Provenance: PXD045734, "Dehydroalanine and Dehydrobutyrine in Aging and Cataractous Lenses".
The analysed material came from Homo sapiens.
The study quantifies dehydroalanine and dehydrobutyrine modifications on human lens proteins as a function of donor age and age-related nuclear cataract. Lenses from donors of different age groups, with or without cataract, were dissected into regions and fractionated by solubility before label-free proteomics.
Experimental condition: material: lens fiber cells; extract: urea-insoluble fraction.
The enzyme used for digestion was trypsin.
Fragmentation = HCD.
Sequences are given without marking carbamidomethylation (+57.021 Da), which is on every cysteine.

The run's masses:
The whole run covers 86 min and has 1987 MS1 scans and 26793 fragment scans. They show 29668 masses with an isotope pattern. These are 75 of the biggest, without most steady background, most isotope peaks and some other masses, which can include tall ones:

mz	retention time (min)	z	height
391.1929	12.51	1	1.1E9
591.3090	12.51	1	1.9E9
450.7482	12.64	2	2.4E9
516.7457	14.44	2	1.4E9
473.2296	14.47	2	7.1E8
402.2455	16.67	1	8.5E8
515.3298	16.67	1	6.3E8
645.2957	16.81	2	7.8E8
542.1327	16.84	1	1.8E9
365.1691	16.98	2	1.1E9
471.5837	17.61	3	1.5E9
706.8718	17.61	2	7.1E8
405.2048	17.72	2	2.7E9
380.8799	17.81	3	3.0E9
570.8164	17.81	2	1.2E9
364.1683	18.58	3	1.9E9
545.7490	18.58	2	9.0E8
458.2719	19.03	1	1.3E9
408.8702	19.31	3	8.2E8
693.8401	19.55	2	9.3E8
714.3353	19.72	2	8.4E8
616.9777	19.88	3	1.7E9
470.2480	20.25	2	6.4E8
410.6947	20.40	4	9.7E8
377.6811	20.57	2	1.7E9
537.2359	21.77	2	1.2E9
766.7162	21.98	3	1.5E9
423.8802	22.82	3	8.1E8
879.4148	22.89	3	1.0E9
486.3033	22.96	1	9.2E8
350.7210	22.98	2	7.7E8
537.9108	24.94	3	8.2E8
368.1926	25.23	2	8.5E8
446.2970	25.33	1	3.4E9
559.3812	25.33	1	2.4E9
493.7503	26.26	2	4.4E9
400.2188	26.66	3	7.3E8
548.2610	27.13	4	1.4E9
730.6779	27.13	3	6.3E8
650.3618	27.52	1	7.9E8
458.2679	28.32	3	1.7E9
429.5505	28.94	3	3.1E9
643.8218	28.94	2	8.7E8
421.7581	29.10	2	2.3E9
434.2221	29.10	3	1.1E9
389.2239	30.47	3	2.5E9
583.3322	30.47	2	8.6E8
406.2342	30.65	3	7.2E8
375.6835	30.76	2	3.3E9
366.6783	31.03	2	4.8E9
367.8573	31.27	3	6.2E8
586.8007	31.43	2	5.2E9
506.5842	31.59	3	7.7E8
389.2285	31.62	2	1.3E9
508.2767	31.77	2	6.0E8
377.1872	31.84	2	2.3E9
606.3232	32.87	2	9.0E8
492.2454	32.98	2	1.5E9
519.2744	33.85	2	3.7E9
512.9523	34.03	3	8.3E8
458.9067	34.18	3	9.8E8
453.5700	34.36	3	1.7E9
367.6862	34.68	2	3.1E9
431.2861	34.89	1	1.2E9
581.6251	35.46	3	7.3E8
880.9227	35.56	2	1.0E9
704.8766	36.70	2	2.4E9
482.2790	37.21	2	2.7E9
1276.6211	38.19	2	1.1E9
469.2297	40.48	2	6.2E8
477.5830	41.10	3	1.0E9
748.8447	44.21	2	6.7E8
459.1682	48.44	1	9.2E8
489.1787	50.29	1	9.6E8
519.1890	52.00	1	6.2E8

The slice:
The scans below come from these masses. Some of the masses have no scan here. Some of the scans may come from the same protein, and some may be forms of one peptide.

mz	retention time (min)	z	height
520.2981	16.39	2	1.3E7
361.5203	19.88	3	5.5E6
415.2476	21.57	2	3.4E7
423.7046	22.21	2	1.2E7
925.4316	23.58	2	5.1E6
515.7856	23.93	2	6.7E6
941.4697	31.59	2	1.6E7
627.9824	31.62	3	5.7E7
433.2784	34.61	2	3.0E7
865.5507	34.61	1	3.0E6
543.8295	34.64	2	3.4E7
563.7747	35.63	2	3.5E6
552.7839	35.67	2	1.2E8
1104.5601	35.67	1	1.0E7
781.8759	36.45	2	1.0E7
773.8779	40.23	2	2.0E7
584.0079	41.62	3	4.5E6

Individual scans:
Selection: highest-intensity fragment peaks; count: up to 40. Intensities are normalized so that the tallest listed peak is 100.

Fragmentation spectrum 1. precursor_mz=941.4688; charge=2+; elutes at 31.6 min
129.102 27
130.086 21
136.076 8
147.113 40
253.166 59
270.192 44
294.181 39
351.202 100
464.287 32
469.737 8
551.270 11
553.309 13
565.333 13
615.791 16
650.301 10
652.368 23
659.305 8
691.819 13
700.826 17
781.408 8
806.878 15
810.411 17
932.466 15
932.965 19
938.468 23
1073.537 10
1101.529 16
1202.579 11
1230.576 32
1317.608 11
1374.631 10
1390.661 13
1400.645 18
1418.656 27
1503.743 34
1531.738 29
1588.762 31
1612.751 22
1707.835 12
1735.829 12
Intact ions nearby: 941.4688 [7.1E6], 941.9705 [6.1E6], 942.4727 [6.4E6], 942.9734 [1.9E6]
Matched peaks:
147.113  y1 +K
294.181  y2 +F
351.202  y3 +G
464.287  y4 +I
565.333  y5 +T
652.368  y6 +S
781.408  y7 +E
1612.751  y14
806.878  y14 2+
270.192  b2 +IR
553.309  b5 +PGE
810.411  b7 +QE
938.468  b8 +Q
469.737  b8 2+
1101.529  b9 +Y
551.270  b9 2+
1230.576  b10 +E
615.791  b10 2+
1317.608  b11 +S
659.305  b11 2+
1418.656  b12 +T
1531.738  b13 +I
1588.762  b14 +G
1735.829  b15 +F
129.102  y1-H2O
130.086  y1-NH3
253.166  b2-NH3
650.301  b11-H2O 2+
1400.645  b12-H2O
700.826  b12-H2O 2+
1073.537  a9
1202.579  a10
1390.661  a12
1503.743  a13
1707.835  a15
932.466  parent-H2O 2+
932.965  parent-NH3 2+
136.076  Imm-Y
Rank 1: IRPGEQEQYESTIGFK (almost certain)
Protein: Protein 4.1 (EPB41, P11171)

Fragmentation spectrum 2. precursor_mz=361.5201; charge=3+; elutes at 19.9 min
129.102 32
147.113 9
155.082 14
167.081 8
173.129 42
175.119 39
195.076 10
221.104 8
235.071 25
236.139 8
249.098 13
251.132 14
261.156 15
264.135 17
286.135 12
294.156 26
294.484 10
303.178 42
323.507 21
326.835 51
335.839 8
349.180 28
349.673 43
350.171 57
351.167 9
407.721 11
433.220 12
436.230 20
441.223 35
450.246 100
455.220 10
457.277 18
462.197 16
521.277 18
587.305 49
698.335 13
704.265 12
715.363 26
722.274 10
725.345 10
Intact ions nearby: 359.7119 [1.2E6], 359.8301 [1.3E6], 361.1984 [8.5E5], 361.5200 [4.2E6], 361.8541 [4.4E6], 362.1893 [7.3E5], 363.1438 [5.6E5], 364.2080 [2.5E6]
Matched peaks:
175.119  y1 +R
303.178  y2 +Q
450.246  y3 +F
587.305  y4 +H
294.156  y4 2+
715.363  y5 +Q
407.721  y6 2+ +V
436.230  y7 2+ +G
323.507  y8 3+ +P
433.220  y3-NH3
698.335  y5-NH3
349.673  y5-NH3 2+
195.076  b2-NH3
351.167  b4-NH3
155.082  int PG
Rank 1: NPGVQHFQR (almost certain)
Protein: LHFPL tetraspan subfamily member 2 protein (LHFPL2, Q6ZUX7)

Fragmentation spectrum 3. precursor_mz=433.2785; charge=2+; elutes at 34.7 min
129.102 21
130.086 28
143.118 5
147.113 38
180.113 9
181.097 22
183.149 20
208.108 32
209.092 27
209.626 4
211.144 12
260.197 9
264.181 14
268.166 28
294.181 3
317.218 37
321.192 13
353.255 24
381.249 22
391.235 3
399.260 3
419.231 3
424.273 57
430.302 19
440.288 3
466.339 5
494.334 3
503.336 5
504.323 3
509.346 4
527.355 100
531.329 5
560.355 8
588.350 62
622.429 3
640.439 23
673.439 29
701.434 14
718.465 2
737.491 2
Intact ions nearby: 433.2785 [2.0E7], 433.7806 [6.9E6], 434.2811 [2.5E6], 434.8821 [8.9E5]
Matched peaks:
147.113  y1 +K
260.197  y2 +I
317.218  y3 +G
430.302  y4 +L
527.355  y5 +P
264.181  y5 2+
640.439  y6 +L
737.491  y7 +P
129.102  y1-H2O
130.086  y1-NH3
208.108  b2-H2O
209.092  b2-NH3
321.192  b3-H2O
419.231  b4-NH3
531.329  b5-H2O
588.350  b6-H2O
701.434  b7-H2O
424.273  parent-H2O 2+
183.149  int PL-CO
211.144  int PL
268.166  int PLG
381.249  int LPLG
Rank 1: QPLPLGIK (almost certain)
Protein: Paralemmin-1 (PALM, O75781) (or a close relative)

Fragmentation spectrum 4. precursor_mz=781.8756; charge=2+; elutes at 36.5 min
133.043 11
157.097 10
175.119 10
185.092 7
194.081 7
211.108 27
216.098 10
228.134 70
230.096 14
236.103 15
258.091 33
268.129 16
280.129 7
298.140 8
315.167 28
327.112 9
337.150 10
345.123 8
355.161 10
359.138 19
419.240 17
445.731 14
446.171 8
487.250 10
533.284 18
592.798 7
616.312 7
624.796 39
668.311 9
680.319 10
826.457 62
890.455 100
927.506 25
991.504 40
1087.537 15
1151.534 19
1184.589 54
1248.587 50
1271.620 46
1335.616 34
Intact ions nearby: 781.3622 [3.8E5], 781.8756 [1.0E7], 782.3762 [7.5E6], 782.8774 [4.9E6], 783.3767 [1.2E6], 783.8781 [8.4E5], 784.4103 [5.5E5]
Matched peaks:
175.119  y1 +R
419.240  y3 +PF
533.284  y4 +N
680.319  y5 +M[Oxidation]
890.455  y7 +PL
445.731  y7 2+
991.504  y8 +T
1151.534  y9 +C
1248.587  y10 +P
624.796  y10 2+
1335.616  y11 +S
668.311  y11 2+
228.134  b2 +VQ
315.167  b3 +S
826.457  y7-CH4SO
927.506  y8-CH4SO
487.250  y8-H2O 2+
1087.537  y9-CH4SO
1184.589  y10-CH4SO
592.798  y10-CH4SO 2+
1271.620  y11-CH4SO
211.108  b2-NH3
298.140  b3-NH3
157.097  int SP-CO
185.092  int SP
216.098  int QS
230.096  int PC-CO
258.091  int PC
327.112  int SPC-H2O
345.123  int SPC
359.138  int PCT
446.171  int SPCT
133.043  Imm-C(cam)
Rank 1: VQSPCTPLM[Oxidation]NPFR (almost certain)
Protein: Transmembrane protein 114 (TMEM114, B3SHH9)

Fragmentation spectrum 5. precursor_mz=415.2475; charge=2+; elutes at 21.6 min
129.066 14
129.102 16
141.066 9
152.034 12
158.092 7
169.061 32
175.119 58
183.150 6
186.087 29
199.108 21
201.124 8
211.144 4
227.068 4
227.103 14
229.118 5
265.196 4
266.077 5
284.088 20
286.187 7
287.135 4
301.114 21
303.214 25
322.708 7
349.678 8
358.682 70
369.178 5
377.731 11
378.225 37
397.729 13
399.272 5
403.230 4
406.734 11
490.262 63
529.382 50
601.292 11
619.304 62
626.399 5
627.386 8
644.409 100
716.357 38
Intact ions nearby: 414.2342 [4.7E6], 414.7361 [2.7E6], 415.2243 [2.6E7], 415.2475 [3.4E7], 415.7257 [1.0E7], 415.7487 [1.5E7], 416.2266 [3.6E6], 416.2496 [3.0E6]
Matched peaks:
175.119  y1 +R
303.214  y2 +K
529.382  y4 +LL
265.196  y4 2+
644.409  y5 +D
322.708  y5 2+
186.087  b2 +GQ
301.114  b3 +D
286.187  y2-NH3
399.272  y3-NH3
626.399  y5-H2O
627.386  y5-NH3
377.731  y6-H2O 2+
378.225  y6-NH3 2+
169.061  b2-NH3
284.088  b3-NH3
158.092  a2
406.734  parent-NH3 2+
201.124  int DL-CO
229.118  int DL
Rank 1: GQDLLKR (about even)
Protein: Protein 4.1 (EPB41, P11171), if the peptide is right

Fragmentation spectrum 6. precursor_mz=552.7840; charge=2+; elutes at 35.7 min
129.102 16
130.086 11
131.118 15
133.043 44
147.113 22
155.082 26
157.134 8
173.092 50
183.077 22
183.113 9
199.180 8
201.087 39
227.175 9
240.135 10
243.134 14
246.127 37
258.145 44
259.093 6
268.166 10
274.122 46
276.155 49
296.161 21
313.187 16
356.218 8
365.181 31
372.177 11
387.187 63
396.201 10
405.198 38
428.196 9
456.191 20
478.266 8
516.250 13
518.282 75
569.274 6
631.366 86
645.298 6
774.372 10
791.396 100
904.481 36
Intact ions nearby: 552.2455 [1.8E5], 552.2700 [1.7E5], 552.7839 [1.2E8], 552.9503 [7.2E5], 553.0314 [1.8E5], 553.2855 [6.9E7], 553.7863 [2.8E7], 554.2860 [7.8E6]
Matched peaks:
147.113  y1 +K
276.155  y2 +E
405.198  y3 +E
518.282  y4 +L
631.366  y5 +L
791.396  y6 +C
396.201  y6 2+
904.481  y7 +L
201.087  b2 +EA
129.102  y1-H2O
130.086  y1-NH3
258.145  y2-H2O
387.187  y3-H2O
774.372  y6-NH3
183.077  b2-H2O
296.161  b3-H2O
456.191  b4-H2O
569.274  b5-H2O
173.092  a2
199.180  int LL-CO
227.175  int LL
243.134  int LE
246.127  int LC-CO
259.093  int EE
274.122  int LC
356.218  int LLE
372.177  int LEE
516.250  int CLLE
133.043  Imm-C(cam)
Rank 1: EALCLLEEK (almost certain)
Protein: Transmembrane protein 114 (TMEM114, B3SHH9)

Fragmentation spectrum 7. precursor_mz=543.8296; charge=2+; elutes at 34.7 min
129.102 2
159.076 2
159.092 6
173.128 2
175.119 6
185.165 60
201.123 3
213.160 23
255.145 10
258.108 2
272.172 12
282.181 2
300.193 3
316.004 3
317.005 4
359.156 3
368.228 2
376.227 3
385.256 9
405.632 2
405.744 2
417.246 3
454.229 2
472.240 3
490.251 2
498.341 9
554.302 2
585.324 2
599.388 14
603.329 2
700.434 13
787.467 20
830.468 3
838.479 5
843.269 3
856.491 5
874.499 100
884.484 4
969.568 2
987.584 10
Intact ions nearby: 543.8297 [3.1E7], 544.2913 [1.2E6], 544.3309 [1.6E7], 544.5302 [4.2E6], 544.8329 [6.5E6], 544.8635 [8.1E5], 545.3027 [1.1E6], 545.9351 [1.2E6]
Matched peaks:
175.119  y1 +R
272.172  y2 +P
385.256  y3 +L
498.341  y4 +L
599.388  y5 +T
700.434  y6 +T
787.467  y7 +S
874.499  y8 +S
987.584  y9 +L
213.160  b2 +VL
300.193  b3 +S
255.145  y2-NH3
368.228  y3-NH3
856.491  y8-H2O
969.568  y9-H2O
282.181  b3-H2O
185.165  a2
173.128  int LS-CO
201.123  int LS
Rank 1: VLSSTTLLPR (almost certain)
Protein: Paralemmin-1 (PALM, O75781)

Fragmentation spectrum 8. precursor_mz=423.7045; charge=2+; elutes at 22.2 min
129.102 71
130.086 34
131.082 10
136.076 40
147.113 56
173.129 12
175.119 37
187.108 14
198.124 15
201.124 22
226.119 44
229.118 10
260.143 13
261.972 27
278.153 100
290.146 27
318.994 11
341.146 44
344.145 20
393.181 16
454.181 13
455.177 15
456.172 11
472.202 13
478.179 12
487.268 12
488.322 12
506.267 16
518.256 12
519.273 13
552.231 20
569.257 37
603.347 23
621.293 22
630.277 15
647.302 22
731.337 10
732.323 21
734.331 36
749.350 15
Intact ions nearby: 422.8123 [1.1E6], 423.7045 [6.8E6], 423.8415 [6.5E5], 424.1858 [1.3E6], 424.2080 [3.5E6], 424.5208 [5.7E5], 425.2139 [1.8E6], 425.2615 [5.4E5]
Matched peaks:
147.113  y1 +K
278.153  y2 +M
393.181  y3 +D
506.267  y4 +L
621.293  y5 +D
749.350  y6 +Q
226.119  b2 +PQ
341.146  b3 +D
569.257  b5 +LD
129.102  y1-H2O
130.086  y1-NH3
260.143  y2-H2O
731.337  y6-H2O
732.323  y6-NH3
552.231  b5-NH3
198.124  a2
201.124  int DL-CO
229.118  int DL
344.145  int DLD
472.202  int QDLD
Rank 1: PQDLDMK (almost certain)
Protein: Paralemmin-1 (PALM, O75781)

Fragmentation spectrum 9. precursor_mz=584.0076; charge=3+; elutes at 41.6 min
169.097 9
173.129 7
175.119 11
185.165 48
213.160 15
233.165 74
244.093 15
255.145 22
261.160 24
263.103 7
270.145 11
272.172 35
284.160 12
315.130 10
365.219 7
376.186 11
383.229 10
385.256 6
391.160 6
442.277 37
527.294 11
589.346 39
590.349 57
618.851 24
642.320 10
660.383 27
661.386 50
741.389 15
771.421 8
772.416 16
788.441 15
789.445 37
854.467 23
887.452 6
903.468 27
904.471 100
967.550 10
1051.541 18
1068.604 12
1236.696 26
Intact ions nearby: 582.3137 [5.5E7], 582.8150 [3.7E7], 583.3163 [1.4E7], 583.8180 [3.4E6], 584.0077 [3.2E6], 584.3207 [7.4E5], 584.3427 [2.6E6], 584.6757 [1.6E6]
Matched peaks:
527.294  y5
642.320  y6 +D
741.389  y7 +V
854.467  y8 +L
967.550  y9 +L
1068.604  y10 +T
1236.696  y12 +PA
618.851  y12 2+
213.160  b2 +VI
255.145  y5-H2O 2+
383.229  b4-H2O
185.165  a2
270.145  int PAT
Rank 1: VISTIPATLLVDHVGSK (almost certain)
Protein: Solute carrier family 2, facilitated glucose transporter member 12 (SLC2A12, Q8TD20)

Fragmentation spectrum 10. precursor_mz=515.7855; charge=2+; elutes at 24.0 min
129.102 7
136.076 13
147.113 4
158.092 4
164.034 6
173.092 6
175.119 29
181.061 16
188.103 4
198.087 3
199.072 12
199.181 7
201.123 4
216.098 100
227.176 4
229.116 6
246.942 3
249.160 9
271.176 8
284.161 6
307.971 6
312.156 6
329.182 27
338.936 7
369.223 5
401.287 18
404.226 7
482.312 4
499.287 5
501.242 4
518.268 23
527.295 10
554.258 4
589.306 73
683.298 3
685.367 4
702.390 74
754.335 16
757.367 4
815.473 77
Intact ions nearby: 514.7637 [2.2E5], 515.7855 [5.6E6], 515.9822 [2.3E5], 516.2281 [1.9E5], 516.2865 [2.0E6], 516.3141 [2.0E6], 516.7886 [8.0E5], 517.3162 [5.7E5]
Matched peaks:
175.119  y1 +R
404.226  y4 +SAA
518.268  y5 +N
589.306  y6 +A
702.390  y7 +L
815.473  y8 +L
216.098  b2 +SQ
329.182  b3 +L
158.092  y1-NH3
501.242  y5-NH3
685.367  y7-NH3
198.087  b2-H2O
199.072  b2-NH3
312.156  b3-NH3
188.103  a2
199.181  int LL-CO
227.176  int LL
Rank 1: SQLLANSAAR (almost certain)
Protein: Spectrin alpha chain, non-erythrocytic 1 (SPTAN1, Q13813)

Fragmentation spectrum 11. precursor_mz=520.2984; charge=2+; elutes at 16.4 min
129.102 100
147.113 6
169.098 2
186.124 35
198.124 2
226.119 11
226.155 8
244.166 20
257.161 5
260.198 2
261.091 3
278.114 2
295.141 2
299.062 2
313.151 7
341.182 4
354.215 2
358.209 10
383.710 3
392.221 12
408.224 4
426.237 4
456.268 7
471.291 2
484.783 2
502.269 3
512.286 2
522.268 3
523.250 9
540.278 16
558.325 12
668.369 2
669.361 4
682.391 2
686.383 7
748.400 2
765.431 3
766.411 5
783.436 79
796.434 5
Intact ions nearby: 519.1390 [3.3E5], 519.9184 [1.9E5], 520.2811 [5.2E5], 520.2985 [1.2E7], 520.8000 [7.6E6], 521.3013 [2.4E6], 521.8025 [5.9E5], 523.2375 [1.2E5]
Matched peaks:
147.113  y1 +K
260.198  y2 +L
783.436  y6
392.221  y6 2+
257.161  b2 +KQ
129.102  y1-H2O
765.431  y6-H2O
766.411  y6-NH3
383.710  y6-NH3 2+
358.209  a3
Rank 1: KQEEKHLK (highly likely)
Protein: Arf-GAP domain and FG repeat-containing protein 1 (AGFG1, P52594)

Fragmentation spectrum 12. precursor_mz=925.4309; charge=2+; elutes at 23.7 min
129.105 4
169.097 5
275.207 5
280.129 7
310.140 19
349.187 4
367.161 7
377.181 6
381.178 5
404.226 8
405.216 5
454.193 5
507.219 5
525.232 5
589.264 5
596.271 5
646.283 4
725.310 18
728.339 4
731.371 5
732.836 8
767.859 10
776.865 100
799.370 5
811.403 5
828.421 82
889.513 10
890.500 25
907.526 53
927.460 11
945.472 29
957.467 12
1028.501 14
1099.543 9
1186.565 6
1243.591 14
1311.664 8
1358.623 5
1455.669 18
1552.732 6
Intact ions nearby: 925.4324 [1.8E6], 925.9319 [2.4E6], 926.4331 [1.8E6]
Matched peaks:
404.226  y4
731.371  y7 +PTE
828.421  y8 +P
957.467  y9 +E
1028.501  y10 +A
1099.543  y11 +A
1186.565  y12 +S
1243.591  y13 +G
1358.623  y14 +N[Deamidated]
1455.669  y15 +P
728.339  y15 2+
1552.732  y16 +P
776.865  y16 2+
811.403  y8-NH3
767.859  y16-H2O 2+
280.129  b3-H2O
377.181  b4-H2O
589.264  b6-H2O
646.283  b7-H2O
169.097  int PA
310.140  int PPN[Deamidated]
367.161  int PPN[Deamidated]G
381.178  int APPN[Deamidated]
454.193  int PPN[Deamidated]GS
525.232  int PPN[Deamidated]GSA
Rank 1: EPAPPN[Deamidated]GSAAEPPTEAASR (almost certain)
Protein: Paralemmin-1 (PALM, O75781)

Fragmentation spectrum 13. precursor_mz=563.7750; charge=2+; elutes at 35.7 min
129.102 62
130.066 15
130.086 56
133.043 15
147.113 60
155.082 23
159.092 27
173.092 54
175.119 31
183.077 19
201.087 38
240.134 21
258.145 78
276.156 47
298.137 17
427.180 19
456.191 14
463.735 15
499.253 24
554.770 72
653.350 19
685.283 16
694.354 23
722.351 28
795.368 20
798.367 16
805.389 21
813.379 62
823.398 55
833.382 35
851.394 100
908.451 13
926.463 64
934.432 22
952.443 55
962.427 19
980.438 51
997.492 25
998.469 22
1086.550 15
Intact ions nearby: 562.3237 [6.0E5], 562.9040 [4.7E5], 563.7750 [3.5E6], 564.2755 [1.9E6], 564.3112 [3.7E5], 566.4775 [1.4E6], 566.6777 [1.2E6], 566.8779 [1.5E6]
Compared with scan 6, this peptide measures about 21.98 Da heavier. The peaks in common include that scan's b2, y1 and y2. Moved by the same mass: that scan's y3 to 427.180, y5 to 653.350, y6 to 813.379, y7 to 926.463.
Matched peaks:
147.113  y1 +K
276.156  y2 +E
427.180  y3 +E[Cation:Na]
653.350  y5 +LL
813.379  y6 +C
926.463  y7 +L
463.735  y7 2+
997.492  y8 +A
499.253  y8 2+
201.087  b2 +EA
851.394  b7
980.438  b8 +E
129.102  y1-H2O
130.086  y1-NH3
258.145  y2-H2O
795.368  y6-H2O
908.451  y7-H2O
183.077  b2-H2O
456.191  b4-H2O
833.382  b7-H2O
962.427  b8-H2O
173.092  a2
823.398  a7
952.443  a8
554.770  parent-H2O 2+
133.043  Imm-C(cam)
Rank 1: EALCLLEEK with a sodium ion in place of a proton (+21.982 Da) (unlocalised) (highly likely)
Protein: Transmembrane protein 114 (TMEM114, B3SHH9)

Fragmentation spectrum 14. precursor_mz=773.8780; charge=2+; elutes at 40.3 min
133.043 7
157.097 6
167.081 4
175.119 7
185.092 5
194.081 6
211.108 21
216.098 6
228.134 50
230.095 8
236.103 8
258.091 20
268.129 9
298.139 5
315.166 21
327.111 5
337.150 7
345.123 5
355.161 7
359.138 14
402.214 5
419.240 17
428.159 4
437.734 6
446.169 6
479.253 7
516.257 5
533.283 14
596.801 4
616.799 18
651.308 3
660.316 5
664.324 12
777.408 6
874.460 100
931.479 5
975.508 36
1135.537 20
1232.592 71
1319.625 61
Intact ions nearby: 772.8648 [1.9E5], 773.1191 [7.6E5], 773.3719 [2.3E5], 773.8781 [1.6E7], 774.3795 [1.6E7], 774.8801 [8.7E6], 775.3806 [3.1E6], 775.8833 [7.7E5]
Against scan 4, the neutral mass is about 16.00 Da lighter. The peaks in common include scan 4's b2, b3, y1, y3 and y4. Moved by the same mass, divided by the ion's charge: scan 4's y5 to 664.324, y7 to 874.460, y7 2+ to 437.734, y8 to 975.508, y9 to 1135.537.
Matched peaks:
175.119  y1 +R
419.240  y3 +PF
533.283  y4 +N
664.324  y5 +M
777.408  y6 +L
874.460  y7 +P
437.734  y7 2+
975.508  y8 +T
1135.537  y9 +C
1232.592  y10 +P
616.799  y10 2+
1319.625  y11 +S
660.316  y11 2+
228.134  b2 +VQ
315.166  b3 +S
402.214  y3-NH3
516.257  y4-NH3
479.253  y8-H2O 2+
651.308  y11-H2O 2+
211.108  b2-NH3
298.139  b3-NH3
157.097  int SP-CO
167.081  int SP-H2O
185.092  int SP
216.098  int QS
230.095  int PC-CO
258.091  int PC
327.111  int SPC-H2O
345.123  int SPC
359.138  int PCT
446.169  int SPCT
133.043  Imm-C(cam)
Rank 1: VQSPCTPLMNPFR (almost certain)
Protein: Transmembrane protein 114 (TMEM114, B3SHH9)

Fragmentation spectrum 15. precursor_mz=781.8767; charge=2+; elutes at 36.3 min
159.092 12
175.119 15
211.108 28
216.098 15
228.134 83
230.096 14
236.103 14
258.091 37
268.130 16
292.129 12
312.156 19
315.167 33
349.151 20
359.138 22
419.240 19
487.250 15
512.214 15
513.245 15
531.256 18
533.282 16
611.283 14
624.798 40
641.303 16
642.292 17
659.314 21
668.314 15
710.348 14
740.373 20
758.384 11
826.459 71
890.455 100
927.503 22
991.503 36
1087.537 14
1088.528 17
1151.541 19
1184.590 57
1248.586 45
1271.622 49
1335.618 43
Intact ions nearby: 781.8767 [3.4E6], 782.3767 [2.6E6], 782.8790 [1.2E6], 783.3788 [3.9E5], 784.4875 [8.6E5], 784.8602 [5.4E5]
Same precursor as scan 4 and at about the same time. Shared peaks include that scan's y4, y7, y8, y9, y10, y10 2+, y11 and y11 2+.
Matched peaks:
175.119  y1 +R
419.240  y3 +PF
533.282  y4 +N
890.455  y7 +PLM[Oxidation]
991.503  y8 +T
1151.541  y9 +C
1248.586  y10 +P
624.798  y10 2+
1335.618  y11 +S
668.314  y11 2+
228.134  b2 +VQ
315.167  b3 +S
826.459  y7-CH4SO
927.503  y8-CH4SO
487.250  y8-H2O 2+
1087.537  y9-CH4SO
1184.590  y10-CH4SO
1271.622  y11-CH4SO
659.314  y11-H2O 2+
211.108  b2-NH3
216.098  int QS
230.096  int PC-CO
258.091  int PC
359.138  int PCT
Rank 1: VQSPCTPLM[Oxidation]NPFR (almost certain)
Protein: Transmembrane protein 114 (TMEM114, B3SHH9)

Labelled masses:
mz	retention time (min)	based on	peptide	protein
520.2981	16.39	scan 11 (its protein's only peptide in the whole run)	KQEEKHLK	AGFG1 (rests on one peptide)
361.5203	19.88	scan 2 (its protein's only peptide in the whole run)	NPGVQHFQR	LHFPL2 (rests on one peptide)
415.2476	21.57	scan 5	GQDLLKR (uncertain)	EPB41, if the peptide is right
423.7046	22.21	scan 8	PQDLDMK	PALM
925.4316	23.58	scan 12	EPAPPN[Deamidated]GSAAEPPTEAASR	PALM
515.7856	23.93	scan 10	SQLLANSAAR	SPTAN1
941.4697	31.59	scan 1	IRPGEQEQYESTIGFK	EPB41
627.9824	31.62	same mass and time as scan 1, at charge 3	IRPGEQEQYESTIGFK	EPB41
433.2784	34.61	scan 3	QPLPLGIK	PALM (or a close relative)
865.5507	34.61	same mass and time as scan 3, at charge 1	QPLPLGIK	PALM (or a close relative)
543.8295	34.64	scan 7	VLSSTTLLPR	PALM
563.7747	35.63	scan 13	EALCLLEEK with a sodium ion in place of a proton (+21.982 Da) (unlocalised)	TMEM114
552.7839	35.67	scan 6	EALCLLEEK	TMEM114
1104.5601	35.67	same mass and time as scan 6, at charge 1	EALCLLEEK	TMEM114
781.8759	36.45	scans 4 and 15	VQSPCTPLM[Oxidation]NPFR	TMEM114
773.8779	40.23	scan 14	VQSPCTPLMNPFR	TMEM114
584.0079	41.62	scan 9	VISTIPATLLVDHVGSK	SLC2A12

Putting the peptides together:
- Scans 3, 7, 8 and 12: 4 peptides of Paralemmin-1 (PALM, O75781). These scans cover residues 187-204, 339-357 and 371-377 of its 387 residues. 1 of the peptides could also come from a close relative.
- Scans 4, 6, 13, 14 and 15: 2 peptides of Transmembrane protein 114 (TMEM114, B3SHH9). These scans cover residues 74-86 and 167-175 of its 223 residues.